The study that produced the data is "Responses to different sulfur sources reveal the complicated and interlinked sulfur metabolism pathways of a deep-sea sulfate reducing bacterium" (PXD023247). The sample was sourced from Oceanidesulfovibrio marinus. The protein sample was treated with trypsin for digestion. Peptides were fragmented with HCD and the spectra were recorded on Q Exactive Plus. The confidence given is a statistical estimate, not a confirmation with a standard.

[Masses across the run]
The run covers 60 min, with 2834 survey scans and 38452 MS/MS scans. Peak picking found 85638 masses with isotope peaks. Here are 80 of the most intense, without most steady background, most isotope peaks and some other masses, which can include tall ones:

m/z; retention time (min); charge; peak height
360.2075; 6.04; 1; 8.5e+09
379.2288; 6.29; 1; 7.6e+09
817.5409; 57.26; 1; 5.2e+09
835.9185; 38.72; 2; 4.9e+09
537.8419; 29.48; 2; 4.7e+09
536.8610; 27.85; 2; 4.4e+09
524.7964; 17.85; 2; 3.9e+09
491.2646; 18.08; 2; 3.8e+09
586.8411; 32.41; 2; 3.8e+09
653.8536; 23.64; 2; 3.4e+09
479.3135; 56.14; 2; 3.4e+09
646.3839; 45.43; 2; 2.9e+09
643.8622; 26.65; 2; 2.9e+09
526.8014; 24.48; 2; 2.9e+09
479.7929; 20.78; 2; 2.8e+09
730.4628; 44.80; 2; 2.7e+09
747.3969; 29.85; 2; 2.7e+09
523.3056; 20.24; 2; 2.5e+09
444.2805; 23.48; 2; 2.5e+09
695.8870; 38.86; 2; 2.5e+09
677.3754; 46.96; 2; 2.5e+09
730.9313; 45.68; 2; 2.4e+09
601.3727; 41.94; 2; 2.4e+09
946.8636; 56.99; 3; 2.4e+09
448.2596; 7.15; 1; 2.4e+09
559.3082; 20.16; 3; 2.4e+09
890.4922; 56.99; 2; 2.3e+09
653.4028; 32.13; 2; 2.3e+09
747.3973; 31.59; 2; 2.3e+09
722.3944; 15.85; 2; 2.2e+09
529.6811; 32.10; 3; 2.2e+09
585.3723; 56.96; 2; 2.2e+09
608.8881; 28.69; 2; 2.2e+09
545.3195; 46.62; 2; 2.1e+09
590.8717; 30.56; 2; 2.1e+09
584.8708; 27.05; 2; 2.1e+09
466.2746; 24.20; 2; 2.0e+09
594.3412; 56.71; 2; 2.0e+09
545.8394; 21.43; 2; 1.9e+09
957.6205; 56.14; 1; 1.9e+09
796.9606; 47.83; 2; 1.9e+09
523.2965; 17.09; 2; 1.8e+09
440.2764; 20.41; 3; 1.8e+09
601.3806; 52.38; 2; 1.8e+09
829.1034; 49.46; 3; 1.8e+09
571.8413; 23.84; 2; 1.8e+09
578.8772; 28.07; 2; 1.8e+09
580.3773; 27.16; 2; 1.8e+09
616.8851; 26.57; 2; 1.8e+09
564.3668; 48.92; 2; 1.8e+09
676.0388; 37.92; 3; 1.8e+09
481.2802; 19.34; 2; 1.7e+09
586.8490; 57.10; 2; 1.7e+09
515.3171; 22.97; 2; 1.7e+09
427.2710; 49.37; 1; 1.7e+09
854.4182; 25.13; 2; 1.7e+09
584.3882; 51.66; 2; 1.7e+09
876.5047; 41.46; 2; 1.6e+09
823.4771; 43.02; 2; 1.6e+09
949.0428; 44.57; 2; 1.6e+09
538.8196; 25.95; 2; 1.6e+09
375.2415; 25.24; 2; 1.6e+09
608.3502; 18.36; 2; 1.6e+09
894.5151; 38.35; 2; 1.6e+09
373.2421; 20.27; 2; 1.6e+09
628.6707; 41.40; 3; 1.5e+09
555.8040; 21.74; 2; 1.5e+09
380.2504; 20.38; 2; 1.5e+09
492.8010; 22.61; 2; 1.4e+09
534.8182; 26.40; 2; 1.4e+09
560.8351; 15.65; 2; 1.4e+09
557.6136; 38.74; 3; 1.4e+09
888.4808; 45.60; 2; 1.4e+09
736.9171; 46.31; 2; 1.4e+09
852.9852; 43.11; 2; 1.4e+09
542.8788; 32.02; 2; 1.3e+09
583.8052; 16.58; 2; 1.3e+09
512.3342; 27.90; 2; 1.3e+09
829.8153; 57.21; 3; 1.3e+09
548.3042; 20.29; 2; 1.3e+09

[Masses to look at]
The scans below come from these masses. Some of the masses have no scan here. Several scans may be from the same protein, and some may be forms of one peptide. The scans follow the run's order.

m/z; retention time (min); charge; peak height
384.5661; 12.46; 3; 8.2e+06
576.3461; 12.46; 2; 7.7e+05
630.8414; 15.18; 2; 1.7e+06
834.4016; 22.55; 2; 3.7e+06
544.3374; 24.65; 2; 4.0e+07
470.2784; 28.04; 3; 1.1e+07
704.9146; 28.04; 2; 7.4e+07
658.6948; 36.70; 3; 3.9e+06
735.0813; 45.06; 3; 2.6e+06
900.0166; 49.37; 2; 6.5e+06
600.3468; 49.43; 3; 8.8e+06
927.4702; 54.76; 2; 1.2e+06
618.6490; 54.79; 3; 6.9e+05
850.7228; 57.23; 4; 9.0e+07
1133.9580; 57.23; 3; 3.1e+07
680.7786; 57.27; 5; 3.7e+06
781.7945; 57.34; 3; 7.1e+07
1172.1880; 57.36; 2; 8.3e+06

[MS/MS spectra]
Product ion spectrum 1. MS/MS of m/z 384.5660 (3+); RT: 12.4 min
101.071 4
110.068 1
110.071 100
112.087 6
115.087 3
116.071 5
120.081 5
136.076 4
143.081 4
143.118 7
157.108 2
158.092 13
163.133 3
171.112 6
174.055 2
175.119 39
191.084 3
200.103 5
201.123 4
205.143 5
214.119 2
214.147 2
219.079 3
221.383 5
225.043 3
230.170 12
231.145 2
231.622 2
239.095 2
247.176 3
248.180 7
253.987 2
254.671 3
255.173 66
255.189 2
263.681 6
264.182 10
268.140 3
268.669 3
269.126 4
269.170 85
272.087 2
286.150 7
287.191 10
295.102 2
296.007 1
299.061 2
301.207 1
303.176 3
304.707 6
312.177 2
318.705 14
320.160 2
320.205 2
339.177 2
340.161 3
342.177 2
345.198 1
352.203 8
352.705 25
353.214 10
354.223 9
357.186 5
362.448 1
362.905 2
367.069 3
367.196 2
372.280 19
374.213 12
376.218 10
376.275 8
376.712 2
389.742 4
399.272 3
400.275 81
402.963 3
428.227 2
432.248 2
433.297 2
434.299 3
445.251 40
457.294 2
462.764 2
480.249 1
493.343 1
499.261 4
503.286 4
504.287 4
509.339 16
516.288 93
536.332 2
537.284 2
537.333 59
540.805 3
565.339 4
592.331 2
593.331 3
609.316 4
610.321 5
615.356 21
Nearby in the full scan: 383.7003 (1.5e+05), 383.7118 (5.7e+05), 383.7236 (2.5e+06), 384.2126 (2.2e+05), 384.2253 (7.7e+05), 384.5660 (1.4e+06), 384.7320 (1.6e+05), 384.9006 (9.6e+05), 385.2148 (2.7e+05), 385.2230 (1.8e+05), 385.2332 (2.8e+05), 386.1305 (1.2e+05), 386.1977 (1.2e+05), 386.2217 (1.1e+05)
Suggested sequence: [TMT6plex]-GLHVAAAQR
Confidence: 0.99
From: Leucine-binding protein domain-containing protein (E8L03_14930, A0ABX6NIV5)
What each peak is: immonium Q = 101.07, immonium H = 110.07, immonium R-NH3 = 112.09, internal AA-CO = 115.09, internal AA = 143.08, internal VA-CO = 143.12, y1-H2O = 157.11, y1-NH3 = 158.09, internal VA = 171.11, y1 = 175.12, internal AQ = 200.10, internal AAA = 214.12, whole tag = 230.17, b3 2+ = 269.17, y2-NH3 = 286.15, b1 = 287.19, y2 = 303.18, b4 2+ = 318.71, internal AAAQ = 342.18, b5 2+ = 354.22, y3-NH3 = 357.19, a2 = 372.28, y3 = 374.21, y7 2+ = 376.71, b6 2+ = 389.74, b2 = 400.28, y4-NH3 = 428.23, y4 = 445.25, y5-NH3 = 499.26, a3 = 509.34, y5 = 516.29, b3 = 537.33, y6 = 615.36

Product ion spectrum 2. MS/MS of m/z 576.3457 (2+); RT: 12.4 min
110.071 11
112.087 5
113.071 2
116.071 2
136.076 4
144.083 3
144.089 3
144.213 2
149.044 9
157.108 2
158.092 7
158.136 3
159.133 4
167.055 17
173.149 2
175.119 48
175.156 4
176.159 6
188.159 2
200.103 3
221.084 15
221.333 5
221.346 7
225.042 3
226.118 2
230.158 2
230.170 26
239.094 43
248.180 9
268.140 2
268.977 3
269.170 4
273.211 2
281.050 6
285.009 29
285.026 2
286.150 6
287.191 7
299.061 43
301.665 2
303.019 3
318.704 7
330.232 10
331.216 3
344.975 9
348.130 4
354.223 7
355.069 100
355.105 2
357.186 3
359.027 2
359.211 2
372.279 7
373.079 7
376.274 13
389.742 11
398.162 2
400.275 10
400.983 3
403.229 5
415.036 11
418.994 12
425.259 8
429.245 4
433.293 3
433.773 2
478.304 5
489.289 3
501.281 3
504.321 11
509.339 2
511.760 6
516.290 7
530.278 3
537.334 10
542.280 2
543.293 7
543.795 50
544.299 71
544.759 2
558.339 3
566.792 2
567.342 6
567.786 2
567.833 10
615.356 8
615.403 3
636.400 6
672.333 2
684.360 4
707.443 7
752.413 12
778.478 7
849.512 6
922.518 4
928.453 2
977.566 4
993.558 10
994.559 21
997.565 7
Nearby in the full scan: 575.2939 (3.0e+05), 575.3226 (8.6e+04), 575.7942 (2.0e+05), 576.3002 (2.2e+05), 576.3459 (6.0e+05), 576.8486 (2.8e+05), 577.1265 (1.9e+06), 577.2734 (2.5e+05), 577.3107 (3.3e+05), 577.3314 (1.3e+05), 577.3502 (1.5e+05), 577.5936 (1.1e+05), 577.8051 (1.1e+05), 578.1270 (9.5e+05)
Same neutral mass as scan 1, at another charge and at about the same time. Shared peaks include scan 1's b2, b3, b4 2+, b5 2+, b6 2+, y1, y5 and y6.
Suggested sequence: [TMT6plex]-GLHVAAAQR
Confidence: 0.99
From: Leucine-binding protein domain-containing protein (E8L03_14930, A0ABX6NIV5)
What each peak is: immonium H = 110.07, immonium R-NH3 = 112.09, y1-H2O = 157.11, y1-NH3 = 158.09, y1 = 175.12, whole tag = 230.17, y2-NH3 = 286.15, b1 = 287.19, b4 2+ = 318.70, b5 2+ = 354.22, y3-NH3 = 357.19, a2 = 372.28, b6 2+ = 389.74, b2 = 400.28, b7 2+ = 425.26, b8 2+ = 489.29, a3 = 509.34, y5 = 516.29, b3 = 537.33, precursor-H2O 2+ = 567.34, precursor-NH3 2+ = 567.83, y6 = 615.36, b4 = 636.40, b5 = 707.44, y7 = 752.41, b6 = 778.48, b7 = 849.51, b8 = 977.57

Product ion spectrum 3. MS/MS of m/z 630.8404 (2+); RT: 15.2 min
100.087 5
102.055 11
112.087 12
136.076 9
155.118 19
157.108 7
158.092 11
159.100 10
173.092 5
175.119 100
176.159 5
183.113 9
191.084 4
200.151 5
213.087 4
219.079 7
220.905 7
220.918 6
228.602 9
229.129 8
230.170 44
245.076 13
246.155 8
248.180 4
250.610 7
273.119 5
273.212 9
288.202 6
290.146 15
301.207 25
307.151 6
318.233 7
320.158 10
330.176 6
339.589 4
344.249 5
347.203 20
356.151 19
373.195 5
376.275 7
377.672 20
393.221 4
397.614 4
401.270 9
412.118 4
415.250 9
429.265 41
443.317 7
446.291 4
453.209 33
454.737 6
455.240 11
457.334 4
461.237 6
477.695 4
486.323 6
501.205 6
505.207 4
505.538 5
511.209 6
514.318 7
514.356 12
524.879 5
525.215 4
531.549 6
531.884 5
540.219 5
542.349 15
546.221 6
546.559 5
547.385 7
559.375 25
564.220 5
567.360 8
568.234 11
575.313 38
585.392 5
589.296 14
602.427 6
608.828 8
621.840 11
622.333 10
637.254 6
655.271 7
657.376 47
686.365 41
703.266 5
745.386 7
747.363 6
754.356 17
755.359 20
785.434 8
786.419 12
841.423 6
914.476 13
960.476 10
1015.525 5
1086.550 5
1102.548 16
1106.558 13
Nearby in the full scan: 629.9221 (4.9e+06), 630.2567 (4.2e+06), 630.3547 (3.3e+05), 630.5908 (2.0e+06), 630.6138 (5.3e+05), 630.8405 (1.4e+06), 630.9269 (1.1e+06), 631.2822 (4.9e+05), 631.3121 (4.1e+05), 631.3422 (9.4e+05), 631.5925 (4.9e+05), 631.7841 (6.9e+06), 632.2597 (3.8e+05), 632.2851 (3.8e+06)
Suggested sequence: [TMT6plex]-ANVGDVETAR
Confidence: 0.99
From: Radical SAM protein (E8L03_00650, A0ABX6NAA5)
What each peak is: immonium E = 102.06, immonium R-NH3 = 112.09, y1-H2O = 157.11, y1-NH3 = 158.09, y1 = 175.12, y2-NH3 = 229.13, whole tag = 230.17, y2 = 246.16, a1 = 273.21, b1 = 301.21, y3-NH3 = 330.18, y3 = 347.20, b2 = 415.25, a3 = 486.32, b3 = 514.32, y5 = 575.31, precursor-H2O 2+ = 621.84, precursor-NH3 2+ = 622.33, b5 = 686.37, y7 = 747.36, b6 = 785.43, b7 = 914.48, y9 = 960.48, b8 = 1015.53

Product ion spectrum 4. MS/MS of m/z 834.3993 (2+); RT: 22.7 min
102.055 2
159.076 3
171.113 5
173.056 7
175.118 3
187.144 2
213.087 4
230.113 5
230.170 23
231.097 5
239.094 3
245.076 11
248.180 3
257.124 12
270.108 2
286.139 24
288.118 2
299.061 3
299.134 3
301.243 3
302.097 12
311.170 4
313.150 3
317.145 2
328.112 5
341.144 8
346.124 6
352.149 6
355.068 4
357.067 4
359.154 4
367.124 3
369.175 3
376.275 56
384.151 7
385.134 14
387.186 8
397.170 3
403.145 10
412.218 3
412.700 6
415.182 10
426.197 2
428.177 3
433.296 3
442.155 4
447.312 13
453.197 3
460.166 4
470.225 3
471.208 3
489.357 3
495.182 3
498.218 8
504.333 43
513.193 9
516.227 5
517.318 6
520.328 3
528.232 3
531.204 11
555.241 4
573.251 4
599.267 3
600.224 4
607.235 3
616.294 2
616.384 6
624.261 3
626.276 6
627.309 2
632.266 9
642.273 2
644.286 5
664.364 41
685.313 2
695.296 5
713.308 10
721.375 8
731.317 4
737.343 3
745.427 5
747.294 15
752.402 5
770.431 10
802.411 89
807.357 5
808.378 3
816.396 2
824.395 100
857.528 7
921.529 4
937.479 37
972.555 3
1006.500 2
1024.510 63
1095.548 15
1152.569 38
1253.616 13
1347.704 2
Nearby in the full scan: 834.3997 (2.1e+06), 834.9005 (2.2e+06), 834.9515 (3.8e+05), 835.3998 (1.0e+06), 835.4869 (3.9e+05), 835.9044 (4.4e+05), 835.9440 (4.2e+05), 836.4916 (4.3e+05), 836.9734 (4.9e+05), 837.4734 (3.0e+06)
Suggested sequence: IGDETGASIC[Carbamidomethyl]C[Carbamidomethyl]GAK[TMT6plex]
Confidence: 0.99
From: Dissimilatory-type sulfite reductase subunit alpha (dsrA, A0A6P1ZMT0)
What each peak is: immonium E = 102.06, internal TG = 159.08, b2 = 171.11, internal GD = 173.06, internal ET-H2O = 213.09, internal TGA = 230.11, whole tag = 230.17, internal ET = 231.10, internal DE = 245.08, internal ETG-H2O = 270.11, b3 = 286.14, internal ETG = 288.12, internal GDE = 302.10, internal TGAS = 317.15, internal DET-H2O = 328.11, internal DET = 346.12, internal ETGA = 359.15, y1 = 376.28, a4 = 387.19, b4-H2O = 397.17, internal GDET = 403.15, b4 = 415.18, y2 = 447.31, b5-H2O = 498.22, y3 = 504.33, b5 = 516.23, b6-H2O = 555.24, b6 = 573.25, a7 = 616.29, b7-H2O = 626.28, y10 2+ = 627.31, b7 = 644.29, y4 = 664.36, b8-H2O = 713.31, b8 = 731.32, y5 = 824.40, y6 = 937.48, y7-H2O = 1006.50, y7 = 1024.51, y8 = 1095.55, y9 = 1152.57, y10 = 1253.62

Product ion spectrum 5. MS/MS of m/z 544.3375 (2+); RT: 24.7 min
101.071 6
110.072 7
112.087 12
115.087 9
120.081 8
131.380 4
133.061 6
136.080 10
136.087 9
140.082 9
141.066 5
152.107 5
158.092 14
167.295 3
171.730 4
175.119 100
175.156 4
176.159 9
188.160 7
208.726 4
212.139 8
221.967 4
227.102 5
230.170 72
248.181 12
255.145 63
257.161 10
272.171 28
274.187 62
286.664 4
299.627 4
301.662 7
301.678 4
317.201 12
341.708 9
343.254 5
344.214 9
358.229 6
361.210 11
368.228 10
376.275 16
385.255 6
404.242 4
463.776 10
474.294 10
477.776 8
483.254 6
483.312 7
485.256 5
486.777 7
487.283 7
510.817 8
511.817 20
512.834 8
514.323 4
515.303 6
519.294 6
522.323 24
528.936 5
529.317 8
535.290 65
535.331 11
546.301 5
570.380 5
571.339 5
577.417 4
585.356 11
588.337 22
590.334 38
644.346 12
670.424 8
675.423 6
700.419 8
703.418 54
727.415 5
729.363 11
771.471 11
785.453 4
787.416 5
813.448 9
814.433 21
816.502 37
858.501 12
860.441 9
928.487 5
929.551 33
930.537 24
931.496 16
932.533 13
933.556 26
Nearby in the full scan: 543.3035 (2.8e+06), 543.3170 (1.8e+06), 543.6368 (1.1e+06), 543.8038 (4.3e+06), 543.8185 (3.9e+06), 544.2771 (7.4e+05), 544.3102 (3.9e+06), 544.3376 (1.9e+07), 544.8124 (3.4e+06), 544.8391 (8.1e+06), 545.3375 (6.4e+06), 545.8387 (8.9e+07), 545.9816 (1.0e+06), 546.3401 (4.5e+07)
Suggested sequence: [TMT6plex]-STTAILPR
Confidence: 0.99
From: Radical SAM protein (E8L03_00650, A0ABX6NAA5)
What each peak is: immonium R-NH3 = 112.09, y1-NH3 = 158.09, y1 = 175.12, whole tag = 230.17, y2-NH3 = 255.15, y2 = 272.17, b1 = 317.20, y3-NH3 = 368.23, y3 = 385.26, b3 = 519.29, precursor-H2O 2+ = 535.33, b4 = 590.33, y6 = 670.42, a5 = 675.42, b5 = 703.42, y7 = 771.47, b6 = 816.50

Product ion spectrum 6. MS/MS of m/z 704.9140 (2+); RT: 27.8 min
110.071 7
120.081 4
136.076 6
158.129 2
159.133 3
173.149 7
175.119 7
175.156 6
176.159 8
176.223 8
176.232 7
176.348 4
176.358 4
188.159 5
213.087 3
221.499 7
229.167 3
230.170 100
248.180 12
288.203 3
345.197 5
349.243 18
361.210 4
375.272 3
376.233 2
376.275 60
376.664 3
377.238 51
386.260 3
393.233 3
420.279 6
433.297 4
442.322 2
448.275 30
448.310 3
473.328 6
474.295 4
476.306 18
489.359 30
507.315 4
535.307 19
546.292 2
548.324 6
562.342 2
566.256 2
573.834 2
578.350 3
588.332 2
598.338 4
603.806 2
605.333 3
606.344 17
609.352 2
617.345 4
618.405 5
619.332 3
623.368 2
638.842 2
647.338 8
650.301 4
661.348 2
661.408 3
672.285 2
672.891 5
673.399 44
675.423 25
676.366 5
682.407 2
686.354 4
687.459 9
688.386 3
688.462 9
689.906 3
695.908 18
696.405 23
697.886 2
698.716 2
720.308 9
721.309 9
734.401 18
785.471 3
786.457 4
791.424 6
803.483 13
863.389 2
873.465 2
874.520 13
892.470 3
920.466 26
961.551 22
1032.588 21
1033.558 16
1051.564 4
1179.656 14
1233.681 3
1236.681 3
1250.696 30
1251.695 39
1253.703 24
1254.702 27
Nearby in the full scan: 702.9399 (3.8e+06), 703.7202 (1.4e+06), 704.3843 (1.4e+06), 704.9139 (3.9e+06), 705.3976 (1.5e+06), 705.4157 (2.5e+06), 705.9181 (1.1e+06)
Suggested sequence: [TMT6plex]-FASAQGEIK[TMT6plex]
Confidence: 0.99
From: Helix-turn-helix domain-containing protein (E8L03_10230, A0ABX6NGM3)
What each peak is: immonium F = 120.08, whole tag = 230.17, a1 = 349.24, y1 = 376.28, b1 = 377.24, a2 = 420.28, b2 = 448.28, y2 = 489.36, a3 = 507.32, b3 = 535.31, a4 = 578.35, b4-H2O = 588.33, b4 = 606.34, y3 = 618.41, y4 = 675.42, precursor-H2O 2+ = 695.91, precursor-NH3 2+ = 696.41, b5 = 734.40, y5-H2O = 785.47, y5-NH3 = 786.46, b6 = 791.42, y5 = 803.48, y6 = 874.52, a7 = 892.47, b7 = 920.47, y7 = 961.55, y8 = 1032.59, b8 = 1033.56

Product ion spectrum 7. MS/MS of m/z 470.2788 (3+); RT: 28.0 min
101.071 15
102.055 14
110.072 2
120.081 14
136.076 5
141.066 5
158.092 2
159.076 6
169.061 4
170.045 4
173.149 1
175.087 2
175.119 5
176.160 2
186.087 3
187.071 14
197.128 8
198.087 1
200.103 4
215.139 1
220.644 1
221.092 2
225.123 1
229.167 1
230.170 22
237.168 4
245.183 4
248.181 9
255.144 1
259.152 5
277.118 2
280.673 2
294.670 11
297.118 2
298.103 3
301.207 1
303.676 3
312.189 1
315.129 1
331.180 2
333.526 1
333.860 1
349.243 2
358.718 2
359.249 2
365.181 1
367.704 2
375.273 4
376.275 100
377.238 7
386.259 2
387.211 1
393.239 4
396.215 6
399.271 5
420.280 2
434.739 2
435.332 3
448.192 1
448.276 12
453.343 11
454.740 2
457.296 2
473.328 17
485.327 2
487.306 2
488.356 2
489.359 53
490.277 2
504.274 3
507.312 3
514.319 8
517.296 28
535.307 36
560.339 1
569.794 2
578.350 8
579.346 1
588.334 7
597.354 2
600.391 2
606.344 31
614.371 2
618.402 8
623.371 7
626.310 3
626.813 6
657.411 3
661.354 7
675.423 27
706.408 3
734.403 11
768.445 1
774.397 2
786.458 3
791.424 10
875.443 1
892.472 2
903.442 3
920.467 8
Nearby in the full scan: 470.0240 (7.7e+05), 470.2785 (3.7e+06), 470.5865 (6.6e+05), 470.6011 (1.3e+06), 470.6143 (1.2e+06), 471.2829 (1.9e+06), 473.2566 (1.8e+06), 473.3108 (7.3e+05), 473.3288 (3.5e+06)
Same neutral mass as scan 6, at another charge and at about the same time. Recurring here: that scan's b4, b5, b6, b7, y1, y2, y3 and y4.
Suggested sequence: [TMT6plex]-FASAQGEIK[TMT6plex]
Confidence: 0.99
From: Helix-turn-helix domain-containing protein (E8L03_10230, A0ABX6NGM3)
What each peak is: immonium Q = 101.07, immonium E = 102.06, immonium F = 120.08, internal AS-H2O = 141.07, internal QG-CO = 158.09, internal AS = 159.08, internal GE-H2O = 169.06, internal QG = 186.09, internal GE = 187.07, internal AQ = 200.10, whole tag = 230.17, y2 2+ = 245.18, internal QGE-H2O = 297.12, internal QGE = 315.13, a1 = 349.24, y1-NH3 = 359.25, y1 = 376.28, b1 = 377.24, y5-H2O 2+ = 393.24, a2 = 420.28, b2 = 448.28, y2 = 489.36, a3 = 507.31, b3-H2O = 517.30, b3 = 535.31, a4 = 578.35, b4-H2O = 588.33, y3-H2O = 600.39, b4 = 606.34, y3 = 618.40, y4-H2O = 657.41, y4 = 675.42, a5 = 706.41, b5 = 734.40, b6-NH3 = 774.40, y5-NH3 = 786.46, b6 = 791.42, a7 = 892.47, b7-NH3 = 903.44, b7 = 920.47

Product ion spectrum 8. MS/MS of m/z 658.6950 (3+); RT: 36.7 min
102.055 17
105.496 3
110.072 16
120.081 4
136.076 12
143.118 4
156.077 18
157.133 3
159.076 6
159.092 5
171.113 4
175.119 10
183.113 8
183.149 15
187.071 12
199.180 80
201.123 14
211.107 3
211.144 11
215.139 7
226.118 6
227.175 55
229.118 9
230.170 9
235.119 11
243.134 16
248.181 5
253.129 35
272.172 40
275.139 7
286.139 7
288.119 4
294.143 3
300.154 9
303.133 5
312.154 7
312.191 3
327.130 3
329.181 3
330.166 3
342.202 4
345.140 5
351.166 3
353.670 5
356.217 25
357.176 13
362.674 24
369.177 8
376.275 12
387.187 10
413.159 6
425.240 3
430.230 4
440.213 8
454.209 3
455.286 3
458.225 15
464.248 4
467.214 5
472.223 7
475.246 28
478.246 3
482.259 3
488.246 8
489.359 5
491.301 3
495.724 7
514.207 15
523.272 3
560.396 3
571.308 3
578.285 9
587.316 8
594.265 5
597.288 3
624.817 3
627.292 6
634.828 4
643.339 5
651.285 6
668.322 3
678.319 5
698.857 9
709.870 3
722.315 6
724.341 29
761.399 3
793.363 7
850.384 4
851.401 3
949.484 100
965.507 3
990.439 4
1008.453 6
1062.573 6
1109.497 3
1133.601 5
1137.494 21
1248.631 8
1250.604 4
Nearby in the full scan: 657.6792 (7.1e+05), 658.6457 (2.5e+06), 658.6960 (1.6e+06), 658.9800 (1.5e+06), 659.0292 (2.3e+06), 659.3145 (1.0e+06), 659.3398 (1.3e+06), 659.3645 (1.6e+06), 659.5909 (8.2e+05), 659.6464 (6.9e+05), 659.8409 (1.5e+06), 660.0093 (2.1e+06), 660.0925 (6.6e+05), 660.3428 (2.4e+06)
Suggested sequence: LLEVTGIDAIPQHVSEPR
Confidence: 0.99
From: Dissimilatory-type sulfite reductase subunit alpha (dsrA, A0A6P1ZMT0)
What each peak is: immonium E = 102.06, immonium H = 110.07, y1 = 175.12, a2 = 199.18, b2 = 227.18, y2 = 272.17, internal GID = 286.14, internal IDA = 300.15, internal EVT-H2O = 312.15, internal EVT = 330.17, internal LEV = 342.20, b3 = 356.22, internal GIDA = 357.18, internal EVTG = 387.19, b4 = 455.29, y8 2+ = 475.25, y4 = 488.25, y9-NH3 2+ = 523.27, y5 = 587.32, y11 2+ = 624.82, internal PQHVSE = 678.32, y13 2+ = 709.87, y8 = 949.48, y9 = 1062.57, y10 = 1133.60, y11 = 1248.63

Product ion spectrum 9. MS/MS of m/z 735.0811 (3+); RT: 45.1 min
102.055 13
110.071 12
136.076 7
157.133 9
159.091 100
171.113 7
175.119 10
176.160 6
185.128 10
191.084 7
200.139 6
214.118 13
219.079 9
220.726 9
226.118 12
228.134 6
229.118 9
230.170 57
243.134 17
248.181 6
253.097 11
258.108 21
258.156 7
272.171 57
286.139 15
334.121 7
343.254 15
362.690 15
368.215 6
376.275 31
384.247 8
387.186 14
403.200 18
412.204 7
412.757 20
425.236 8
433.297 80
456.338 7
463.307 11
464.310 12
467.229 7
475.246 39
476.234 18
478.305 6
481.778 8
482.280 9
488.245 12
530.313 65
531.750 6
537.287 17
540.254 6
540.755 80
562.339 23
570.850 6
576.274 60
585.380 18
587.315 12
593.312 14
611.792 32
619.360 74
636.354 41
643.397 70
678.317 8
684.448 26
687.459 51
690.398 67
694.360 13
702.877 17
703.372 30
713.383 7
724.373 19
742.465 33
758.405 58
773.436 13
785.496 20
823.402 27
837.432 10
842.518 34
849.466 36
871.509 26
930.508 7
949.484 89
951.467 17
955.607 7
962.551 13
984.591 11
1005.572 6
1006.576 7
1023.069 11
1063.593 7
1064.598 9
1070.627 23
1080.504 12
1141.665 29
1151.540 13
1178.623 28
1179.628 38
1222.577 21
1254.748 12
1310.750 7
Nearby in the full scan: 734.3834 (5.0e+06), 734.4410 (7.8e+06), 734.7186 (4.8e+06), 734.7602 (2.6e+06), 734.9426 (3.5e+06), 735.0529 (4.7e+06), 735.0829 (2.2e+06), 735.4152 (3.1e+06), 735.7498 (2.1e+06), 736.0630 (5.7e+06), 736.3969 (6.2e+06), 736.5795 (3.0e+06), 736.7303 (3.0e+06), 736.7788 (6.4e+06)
Against scan 8, this peptide measures about 229.16 Da heavier. Recurring here: scan 8's y1, y2, y4, y5, y8 and y8 2+. Shifted by that mass: scan 8's b2 to 456.34, b3 to 585.38, b4 to 684.45.
Suggested sequence: [TMT6plex]-LLEVTGIDAIPQHVSEPR
Confidence: 0.99
From: Dissimilatory-type sulfite reductase subunit alpha (dsrA, A0A6P1ZMT0)
What each peak is: immonium E = 102.06, immonium H = 110.07, y1 = 175.12, whole tag = 230.17, y2 = 272.17, internal GID = 286.14, b1 = 343.25, y6 2+ = 362.69, internal EVTG = 387.19, b2 = 456.34, y8 2+ = 475.25, y4 = 488.25, b3 = 585.38, y5 = 587.32, internal PQHVSE = 678.32, b4 = 684.45, y6 = 724.37, b5 = 785.50, b6 = 842.52, y8 = 949.48, b7 = 955.61, b8 = 1070.63, b9 = 1141.67, b10 = 1254.75
Likely co-fragmented peptide: [TMT6plex]-SGYVVNLTDWM[Oxidation]AGEGK[TMT6plex]/3 at m/z 734.38, with y1 = 376.28, y2 = 433.30, b3 = 537.29, y3 = 562.34, y4 = 619.36, b4 = 636.35, y5 = 690.40, y6 = 837.43, b6 = 849.47, b7 = 962.55, b8 = 1063.59, b9 = 1178.62

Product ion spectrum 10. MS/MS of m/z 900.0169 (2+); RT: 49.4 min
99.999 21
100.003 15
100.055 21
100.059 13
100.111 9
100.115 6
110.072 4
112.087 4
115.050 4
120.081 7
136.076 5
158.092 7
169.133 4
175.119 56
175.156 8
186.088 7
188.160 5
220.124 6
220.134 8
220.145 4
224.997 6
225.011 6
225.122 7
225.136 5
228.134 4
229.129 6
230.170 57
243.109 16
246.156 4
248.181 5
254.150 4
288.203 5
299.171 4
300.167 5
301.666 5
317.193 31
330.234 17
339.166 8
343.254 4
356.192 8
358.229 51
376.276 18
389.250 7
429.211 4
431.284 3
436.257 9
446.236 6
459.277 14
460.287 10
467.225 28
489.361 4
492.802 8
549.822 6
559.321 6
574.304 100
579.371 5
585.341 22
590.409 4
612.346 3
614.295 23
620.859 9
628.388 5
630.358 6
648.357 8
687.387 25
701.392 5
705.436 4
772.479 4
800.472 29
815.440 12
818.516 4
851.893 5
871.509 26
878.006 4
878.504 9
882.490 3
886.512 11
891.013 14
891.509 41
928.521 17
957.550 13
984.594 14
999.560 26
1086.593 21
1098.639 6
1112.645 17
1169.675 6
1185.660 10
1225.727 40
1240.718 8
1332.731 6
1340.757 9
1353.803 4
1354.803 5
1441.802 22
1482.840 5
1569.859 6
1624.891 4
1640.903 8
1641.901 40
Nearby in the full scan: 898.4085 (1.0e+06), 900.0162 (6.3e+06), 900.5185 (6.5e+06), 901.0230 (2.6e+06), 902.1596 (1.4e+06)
Suggested sequence: [TMT6plex]-QTDLLALNAAIEAAR
Confidence: 0.99
From: HAMP domain-containing protein (E8L03_12590, A0ABX6NGG2)
What each peak is: immonium R-NH3 = 112.09, y1-NH3 = 158.09, y1 = 175.12, internal NA = 186.09, internal LN = 228.13, y2-NH3 = 229.13, whole tag = 230.17, y2 = 246.16, internal ALN = 299.17, y3-NH3 = 300.17, y3 = 317.19, a1 = 330.23, b1 = 358.23, y4-NH3 = 429.21, a2 = 431.28, y4 = 446.24, b2 = 459.28, y5 = 559.32, b3 = 574.30, y6-H2O = 612.35, y6 = 630.36, b4 = 687.39, y7 = 701.39, a5 = 772.48, b5 = 800.47, y8 = 815.44, b6 = 871.51, precursor-H2O 2+ = 891.01, precursor-NH3 2+ = 891.51, y9 = 928.52, b7 = 984.59, y10 = 999.56, b8 = 1098.64, y11 = 1112.65, b9 = 1169.68, y12 = 1225.73, b10 = 1240.72, y13 = 1340.76, b11 = 1353.80, b11 13C = 1354.80, y14 = 1441.80, b12 = 1482.84

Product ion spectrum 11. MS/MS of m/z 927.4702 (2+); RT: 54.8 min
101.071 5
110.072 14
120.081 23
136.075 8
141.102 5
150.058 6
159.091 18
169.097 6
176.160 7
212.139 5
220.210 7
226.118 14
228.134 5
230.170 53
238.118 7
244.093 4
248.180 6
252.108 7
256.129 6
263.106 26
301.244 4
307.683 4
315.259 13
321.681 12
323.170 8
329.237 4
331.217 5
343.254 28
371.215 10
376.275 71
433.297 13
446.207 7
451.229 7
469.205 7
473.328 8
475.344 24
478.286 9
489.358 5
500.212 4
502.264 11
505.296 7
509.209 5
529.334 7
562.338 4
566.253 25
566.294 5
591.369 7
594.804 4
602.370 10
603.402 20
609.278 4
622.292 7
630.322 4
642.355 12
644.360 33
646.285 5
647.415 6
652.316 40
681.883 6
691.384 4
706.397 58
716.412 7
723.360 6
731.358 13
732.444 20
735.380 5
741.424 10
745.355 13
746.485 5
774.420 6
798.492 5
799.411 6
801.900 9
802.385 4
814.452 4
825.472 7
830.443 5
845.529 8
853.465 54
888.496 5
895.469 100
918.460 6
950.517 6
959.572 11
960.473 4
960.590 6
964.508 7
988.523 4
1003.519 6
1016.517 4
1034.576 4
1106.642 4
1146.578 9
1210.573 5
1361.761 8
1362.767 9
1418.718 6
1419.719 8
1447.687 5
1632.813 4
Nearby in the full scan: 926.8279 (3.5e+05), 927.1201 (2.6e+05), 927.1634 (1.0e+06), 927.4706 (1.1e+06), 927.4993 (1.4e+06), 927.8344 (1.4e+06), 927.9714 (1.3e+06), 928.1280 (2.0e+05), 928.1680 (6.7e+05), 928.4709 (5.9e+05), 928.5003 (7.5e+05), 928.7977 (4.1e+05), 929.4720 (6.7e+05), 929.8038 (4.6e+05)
Suggested sequence: [TMT6plex]-IWDWWM[Oxidation]EEGK[TMT6plex]
Confidence: 0.99
From: Dissimilatory-type sulfite reductase subunit alpha (dsrA, A0A6P1ZMT0)
What each peak is: immonium W = 159.09, whole tag = 230.17, a1 = 315.26, b1 = 343.25, y1 = 376.28, y2 = 433.30, b2 = 529.33, y3 = 562.34, b3 = 644.36, y4 = 691.38, y5-CH4SO = 774.42, b4 = 830.44, precursor-CH4SO 2+ = 895.47, precursor-H2O 2+ = 918.46, a5 = 988.52, b5 = 1016.52, y7-CH4SO = 1146.58, y7 = 1210.57, y9-CH4SO = 1447.69

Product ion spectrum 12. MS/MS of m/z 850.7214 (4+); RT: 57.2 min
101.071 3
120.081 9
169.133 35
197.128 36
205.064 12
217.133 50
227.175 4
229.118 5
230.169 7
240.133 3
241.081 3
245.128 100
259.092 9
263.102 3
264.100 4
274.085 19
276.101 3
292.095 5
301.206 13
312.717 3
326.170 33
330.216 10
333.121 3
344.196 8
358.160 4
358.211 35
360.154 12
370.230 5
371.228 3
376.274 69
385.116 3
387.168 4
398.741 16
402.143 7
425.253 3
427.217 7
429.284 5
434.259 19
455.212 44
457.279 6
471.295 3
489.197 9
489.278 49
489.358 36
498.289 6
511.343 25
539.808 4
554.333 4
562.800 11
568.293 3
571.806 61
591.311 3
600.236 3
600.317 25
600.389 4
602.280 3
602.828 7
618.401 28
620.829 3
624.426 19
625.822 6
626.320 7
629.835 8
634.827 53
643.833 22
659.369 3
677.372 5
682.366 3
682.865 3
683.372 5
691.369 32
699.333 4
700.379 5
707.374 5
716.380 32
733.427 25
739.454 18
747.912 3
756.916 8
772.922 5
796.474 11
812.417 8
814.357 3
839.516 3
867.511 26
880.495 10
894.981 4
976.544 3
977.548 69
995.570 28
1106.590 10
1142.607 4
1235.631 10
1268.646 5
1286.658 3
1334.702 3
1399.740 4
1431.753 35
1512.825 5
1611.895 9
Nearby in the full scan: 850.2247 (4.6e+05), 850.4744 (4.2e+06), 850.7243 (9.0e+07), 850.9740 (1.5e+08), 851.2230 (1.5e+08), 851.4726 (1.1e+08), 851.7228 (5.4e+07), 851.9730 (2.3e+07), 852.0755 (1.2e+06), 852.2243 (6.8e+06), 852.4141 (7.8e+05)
Suggested sequence: [TMT6plex]-APILDGAQM[Oxidation]GSLLVPFIPVEEPFDEIK[TMT6plex]
Confidence: 0.99
From: Dissimilatory-type sulfite reductase subunit alpha (dsrA, A0A6P1ZMT0)
What each peak is: immonium Q = 101.07, immonium F = 120.08, internal VP-CO = 169.13, internal VP = 197.13, internal M[Oxidation]G = 205.06, internal PF-CO = 217.13, internal IL = 227.18, internal LD = 229.12, whole tag = 230.17, internal EE-H2O = 241.08, internal PF = 245.13, internal EE = 259.09, internal FD = 263.10, internal M[Oxidation]GS-H2O = 274.09, internal QM[Oxidation] = 276.10, internal M[Oxidation]GS = 292.10, b1 = 301.21, internal PVE = 326.17, internal QM[Oxidation]G = 333.12, internal VPF = 344.20, internal VEE = 358.16, y4-H2O 2+ = 358.21, internal PFD = 360.15, internal GSLL = 371.23, y1 = 376.27, internal PVEE = 455.21, internal LVPF = 457.28, internal EPFD = 489.20, y6 2+ = 489.28, y2 = 489.36, b3 = 511.34, internal PFIPV = 554.33, y3-H2O = 600.39, internal PFDEI = 602.28, y3 = 618.40, b4 = 624.43, internal PFIPVE = 683.37, internal PVEEPF = 699.33, y10-H2O 2+ = 707.37, y10 2+ = 716.38, y4 = 733.43, b5 = 739.45, y11 2+ = 772.92, b6 = 796.47, a7 = 839.52, b7 = 867.51, y5 = 880.50, y13 2+ = 894.98, y6 = 977.55, b8 = 995.57, y7 = 1106.59, b9 = 1142.61, y8 = 1235.63, b11-H2O = 1268.65, b11 = 1286.66, y9 = 1334.70, b12 = 1399.74, y10 = 1431.75, b13 = 1512.83, b14 = 1611.90

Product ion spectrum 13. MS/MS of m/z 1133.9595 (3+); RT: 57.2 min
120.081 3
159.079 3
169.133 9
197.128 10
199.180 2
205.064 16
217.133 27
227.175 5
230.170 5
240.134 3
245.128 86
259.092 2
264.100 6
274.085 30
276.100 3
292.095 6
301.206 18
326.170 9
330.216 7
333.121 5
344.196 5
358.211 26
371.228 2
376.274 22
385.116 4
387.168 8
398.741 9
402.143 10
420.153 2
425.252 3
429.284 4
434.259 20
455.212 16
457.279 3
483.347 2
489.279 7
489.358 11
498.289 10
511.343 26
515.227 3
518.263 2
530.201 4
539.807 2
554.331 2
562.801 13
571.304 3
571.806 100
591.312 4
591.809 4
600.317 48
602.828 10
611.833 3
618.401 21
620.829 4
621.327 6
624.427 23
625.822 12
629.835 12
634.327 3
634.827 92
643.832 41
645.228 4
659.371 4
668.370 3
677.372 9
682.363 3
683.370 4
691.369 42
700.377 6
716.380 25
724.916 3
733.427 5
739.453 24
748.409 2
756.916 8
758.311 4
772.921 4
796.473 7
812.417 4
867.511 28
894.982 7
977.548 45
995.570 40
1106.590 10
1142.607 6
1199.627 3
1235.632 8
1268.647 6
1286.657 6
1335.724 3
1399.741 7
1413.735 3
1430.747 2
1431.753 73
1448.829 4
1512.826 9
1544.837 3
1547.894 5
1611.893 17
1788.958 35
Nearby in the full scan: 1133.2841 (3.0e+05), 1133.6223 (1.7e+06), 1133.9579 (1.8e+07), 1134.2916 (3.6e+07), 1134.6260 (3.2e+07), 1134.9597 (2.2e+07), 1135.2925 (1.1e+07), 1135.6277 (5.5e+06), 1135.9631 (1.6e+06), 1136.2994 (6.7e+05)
Same neutral mass as scan 12, in a different charge state and at about the same time. Shared peaks include that scan's y6, y6 2+, y7, y8, y10, y10 2+, y11 2+ and y13 2+.
Suggested sequence: [TMT6plex]-APILDGAQM[Oxidation]GSLLVPFIPVEEPFDEIK[TMT6plex]
Confidence: 0.99
From: Dissimilatory-type sulfite reductase subunit alpha (dsrA, A0A6P1ZMT0)
What each peak is: immonium F = 120.08, whole tag = 230.17, internal M[Oxidation]GS-H2O = 274.09, internal M[Oxidation]GS = 292.10, b1 = 301.21, internal PVE = 326.17, internal QM[Oxidation]G = 333.12, internal VPF = 344.20, y4-H2O 2+ = 358.21, internal GSLL = 371.23, y1 = 376.27, internal QM[Oxidation]GS = 420.15, internal PVEE = 455.21, internal LVPF = 457.28, a3 = 483.35, y6 2+ = 489.28, y2 = 489.36, b3 = 511.34, internal PFIPV = 554.33, y3 = 618.40, b4 = 624.43, internal PFIPVE = 683.37, y10 2+ = 716.38, y4 = 733.43, b5 = 739.45, y11 2+ = 772.92, b6 = 796.47, b7 = 867.51, y13 2+ = 894.98, y6 = 977.55, b8 = 995.57, y7 = 1106.59, b9 = 1142.61, b10 = 1199.63, y8 = 1235.63, b11-H2O = 1268.65, b11 = 1286.66, b12 = 1399.74, y10-H2O = 1413.74, y10 = 1431.75, b13-CH4SO = 1448.83, b13 = 1512.83, y11 = 1544.84, b14-CH4SO = 1547.89, b14 = 1611.89, y13 = 1788.96

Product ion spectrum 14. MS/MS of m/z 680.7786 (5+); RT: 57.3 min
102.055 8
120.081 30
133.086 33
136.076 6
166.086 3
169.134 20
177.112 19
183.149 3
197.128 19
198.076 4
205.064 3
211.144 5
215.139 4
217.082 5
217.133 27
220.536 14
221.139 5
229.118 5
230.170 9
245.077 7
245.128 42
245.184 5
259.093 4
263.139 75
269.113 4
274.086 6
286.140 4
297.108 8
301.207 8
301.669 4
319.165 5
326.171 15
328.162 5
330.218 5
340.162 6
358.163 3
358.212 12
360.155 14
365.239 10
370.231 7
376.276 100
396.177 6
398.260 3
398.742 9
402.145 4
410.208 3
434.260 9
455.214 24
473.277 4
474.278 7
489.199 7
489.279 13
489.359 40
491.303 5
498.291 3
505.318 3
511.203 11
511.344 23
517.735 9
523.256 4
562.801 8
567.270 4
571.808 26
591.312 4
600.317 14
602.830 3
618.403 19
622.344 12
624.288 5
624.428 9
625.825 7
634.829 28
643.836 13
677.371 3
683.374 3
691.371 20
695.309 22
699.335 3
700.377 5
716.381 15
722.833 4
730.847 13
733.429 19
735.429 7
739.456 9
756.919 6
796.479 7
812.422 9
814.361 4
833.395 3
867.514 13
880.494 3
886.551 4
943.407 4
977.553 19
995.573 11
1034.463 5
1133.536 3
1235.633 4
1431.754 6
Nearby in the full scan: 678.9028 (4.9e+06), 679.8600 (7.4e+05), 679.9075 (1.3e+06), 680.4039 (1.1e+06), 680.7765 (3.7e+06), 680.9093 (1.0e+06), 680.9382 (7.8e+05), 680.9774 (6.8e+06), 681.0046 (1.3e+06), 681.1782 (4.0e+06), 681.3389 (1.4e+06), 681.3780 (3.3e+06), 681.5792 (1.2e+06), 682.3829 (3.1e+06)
The same neutral mass as scan 13, at another charge and at about the same time. The peaks in common include that scan's y2, y3, y4, y6, y6 2+, y8, y10 and y10 2+.
Suggested sequence: [TMT6plex]-APILDGAQM[Oxidation]GSLLVPFIPVEEPFDEIK[TMT6plex]
Confidence: 0.99
From: Dissimilatory-type sulfite reductase subunit alpha (dsrA, A0A6P1ZMT0)
What each peak is: immonium E = 102.06, immonium F = 120.08, whole tag = 230.17, y2 2+ = 245.18, internal LDG = 286.14, b1 = 301.21, internal PVE = 326.17, internal VEE = 358.16, y4-H2O 2+ = 358.21, internal PFD = 360.16, y1 = 376.28, b2 = 398.26, internal PVEE = 455.21, internal EPFD = 489.20, y6 2+ = 489.28, y2 = 489.36, b3 = 511.34, y3 = 618.40, b4 = 624.43, precursor-NH3 5+ = 677.37, internal PFIPVE = 683.37, internal PVEEPF = 699.34, y10 2+ = 716.38, y4 = 733.43, b5 = 739.46, b6 = 796.48, b7 = 867.51, y5 = 880.49, y6 = 977.55, b8 = 995.57, y8 = 1235.63, y10 = 1431.75

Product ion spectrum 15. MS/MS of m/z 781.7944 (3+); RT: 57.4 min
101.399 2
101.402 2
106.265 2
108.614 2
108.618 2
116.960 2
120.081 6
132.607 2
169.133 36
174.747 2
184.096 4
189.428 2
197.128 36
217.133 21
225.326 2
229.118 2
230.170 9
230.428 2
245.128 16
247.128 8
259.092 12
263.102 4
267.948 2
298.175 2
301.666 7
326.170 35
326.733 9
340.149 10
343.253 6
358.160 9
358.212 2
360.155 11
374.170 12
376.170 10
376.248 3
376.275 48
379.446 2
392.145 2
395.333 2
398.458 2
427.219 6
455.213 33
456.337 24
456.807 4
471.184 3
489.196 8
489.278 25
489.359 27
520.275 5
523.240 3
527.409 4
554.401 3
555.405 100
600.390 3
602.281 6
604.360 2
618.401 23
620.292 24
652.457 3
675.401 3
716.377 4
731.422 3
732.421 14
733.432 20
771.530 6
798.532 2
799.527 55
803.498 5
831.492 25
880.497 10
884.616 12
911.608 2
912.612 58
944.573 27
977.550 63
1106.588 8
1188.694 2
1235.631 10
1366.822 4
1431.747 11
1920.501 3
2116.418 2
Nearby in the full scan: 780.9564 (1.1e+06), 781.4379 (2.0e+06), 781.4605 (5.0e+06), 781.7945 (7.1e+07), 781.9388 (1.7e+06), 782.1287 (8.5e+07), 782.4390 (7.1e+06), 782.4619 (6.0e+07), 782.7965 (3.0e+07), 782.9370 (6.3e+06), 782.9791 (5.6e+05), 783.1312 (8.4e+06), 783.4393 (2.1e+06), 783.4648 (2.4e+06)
Compared with scan 12, the neutral mass is about 1056.50 Da lighter. Shared peaks include scan 12's y4, y5, y6, y6 2+, y7, y8, y10 and y10 2+. Moved by the same mass: scan 12's b12 to 343.25 (b1 here), b13 to 456.34 (b2 here), b14 to 555.41 (b3 here).
Suggested sequence: [TMT6plex]-LLVPFIPVEEPFDEIK[TMT6plex]
Confidence: 0.99
From: Dissimilatory-type sulfite reductase subunit alpha (dsrA, A0A6P1ZMT0)
What each peak is: immonium F = 120.08, internal VP-CO = 169.13, internal VP = 197.13, internal PF-CO = 217.13, internal VE = 229.12, whole tag = 230.17, internal PF = 245.13, internal EE = 259.09, internal FD = 263.10, internal PVE = 326.17, internal VEE-H2O = 340.15, b1 = 343.25, internal VEE = 358.16, y4-H2O 2+ = 358.21, internal PFD = 360.16, internal EPF = 374.17, y1 = 376.28, internal FDE = 392.15, internal PVEE = 455.21, b2 = 456.34, internal EPFD = 489.20, y6 2+ = 489.28, y2 = 489.36, a3 = 527.41, b3 = 555.41, y3-H2O = 600.39, internal PFDEI = 602.28, y3 = 618.40, b4 = 652.46, y10 2+ = 716.38, y4 = 733.43, a5 = 771.53, b5 = 799.53, y5 = 880.50, a6 = 884.62, b6 = 912.61, y6 = 977.55, y7 = 1106.59, y8 = 1235.63, b10 = 1366.82, y10 = 1431.75

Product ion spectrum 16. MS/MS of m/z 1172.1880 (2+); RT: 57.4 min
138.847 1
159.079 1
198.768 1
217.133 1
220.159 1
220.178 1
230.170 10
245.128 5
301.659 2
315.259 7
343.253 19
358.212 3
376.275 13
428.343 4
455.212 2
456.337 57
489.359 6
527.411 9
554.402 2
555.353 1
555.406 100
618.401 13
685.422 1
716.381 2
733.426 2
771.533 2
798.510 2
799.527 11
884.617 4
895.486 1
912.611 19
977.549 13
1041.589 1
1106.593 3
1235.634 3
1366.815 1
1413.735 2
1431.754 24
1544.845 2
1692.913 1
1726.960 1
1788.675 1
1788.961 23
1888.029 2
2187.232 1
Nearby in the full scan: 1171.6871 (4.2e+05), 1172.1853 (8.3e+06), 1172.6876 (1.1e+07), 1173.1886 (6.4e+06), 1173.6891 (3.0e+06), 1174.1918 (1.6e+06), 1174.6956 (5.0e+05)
The same neutral mass as scan 15, in a different charge state and at about the same time. Shared peaks include scan 15's y2, y3, y4, y6, y7, y8, y10 and y10 2+.
Suggested sequence: [TMT6plex]-LLVPFIPVEEPFDEIK[TMT6plex]
Confidence: 0.99
From: Dissimilatory-type sulfite reductase subunit alpha (dsrA, A0A6P1ZMT0)
What each peak is: internal PF-CO = 217.13, whole tag = 230.17, internal PF = 245.13, a1 = 315.26, b1 = 343.25, internal PFI = 358.21, y1 = 376.28, a2 = 428.34, internal PVEE = 455.21, b2 = 456.34, y2 = 489.36, a3 = 527.41, b3 = 555.41, y3 = 618.40, y10 2+ = 716.38, y4 = 733.43, a5 = 771.53, b5 = 799.53, a6 = 884.62, b6 = 912.61, y6 = 977.55, y7 = 1106.59, y8 = 1235.63, b10 = 1366.82, y10-H2O = 1413.74, y10 = 1431.75, y11 = 1544.85, y13 = 1788.96, y14 = 1888.03

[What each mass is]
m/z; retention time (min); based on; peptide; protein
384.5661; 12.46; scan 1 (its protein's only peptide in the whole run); [TMT6plex]-GLHVAAAQR; Leucine-binding protein domain-containing protein (A0ABX6NIV5) (rests on one peptide)
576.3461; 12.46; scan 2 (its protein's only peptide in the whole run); [TMT6plex]-GLHVAAAQR; Leucine-binding protein domain-containing protein (A0ABX6NIV5) (rests on one peptide)
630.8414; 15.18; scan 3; [TMT6plex]-ANVGDVETAR; Radical SAM protein (A0ABX6NAA5)
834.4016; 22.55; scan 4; IGDETGASIC[Carbamidomethyl]C[Carbamidomethyl]GAK[TMT6plex]; dsrA
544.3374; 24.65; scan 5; [TMT6plex]-STTAILPR; Radical SAM protein (A0ABX6NAA5)
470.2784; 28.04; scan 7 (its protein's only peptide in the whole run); [TMT6plex]-FASAQGEIK[TMT6plex]; Helix-turn-helix domain-containing protein (A0ABX6NGM3) (rests on one peptide)
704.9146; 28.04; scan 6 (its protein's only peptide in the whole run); [TMT6plex]-FASAQGEIK[TMT6plex]; Helix-turn-helix domain-containing protein (A0ABX6NGM3) (rests on one peptide)
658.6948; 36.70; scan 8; LLEVTGIDAIPQHVSEPR; dsrA
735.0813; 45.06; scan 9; [TMT6plex]-LLEVTGIDAIPQHVSEPR; dsrA
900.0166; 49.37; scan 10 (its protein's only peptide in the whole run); [TMT6plex]-QTDLLALNAAIEAAR; HAMP domain-containing protein (A0ABX6NGG2) (rests on one peptide)
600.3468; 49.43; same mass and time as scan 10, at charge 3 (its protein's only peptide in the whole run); [TMT6plex]-QTDLLALNAAIEAAR; HAMP domain-containing protein (A0ABX6NGG2) (rests on one peptide)
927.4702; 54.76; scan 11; [TMT6plex]-IWDWWM[Oxidation]EEGK[TMT6plex]; dsrA
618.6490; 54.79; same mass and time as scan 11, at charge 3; [TMT6plex]-IWDWWM[Oxidation]EEGK[TMT6plex]; dsrA
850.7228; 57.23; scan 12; [TMT6plex]-APILDGAQM[Oxidation]GSLLVPFIPVEEPFDEIK[TMT6plex]; dsrA
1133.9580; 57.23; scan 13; [TMT6plex]-APILDGAQM[Oxidation]GSLLVPFIPVEEPFDEIK[TMT6plex]; dsrA
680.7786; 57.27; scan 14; [TMT6plex]-APILDGAQM[Oxidation]GSLLVPFIPVEEPFDEIK[TMT6plex]; dsrA
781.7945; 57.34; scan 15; [TMT6plex]-LLVPFIPVEEPFDEIK[TMT6plex]; dsrA
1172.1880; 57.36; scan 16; [TMT6plex]-LLVPFIPVEEPFDEIK[TMT6plex]; dsrA

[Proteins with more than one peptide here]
- Scans 3 and 5: 2 peptides of Radical SAM protein (E8L03_00650, A0ABX6NAA5). These scans cover residues 282-291 and 402-409 of its 422 residues.
- Scans 4, 8, 9, 11, 12, 13, 14, 15 and 16: 5 peptides of Dissimilatory-type sulfite reductase subunit alpha (dsrA, A0A6P1ZMT0). These scans cover residues 319-359, 365-374 and 391-408 of its 437 residues.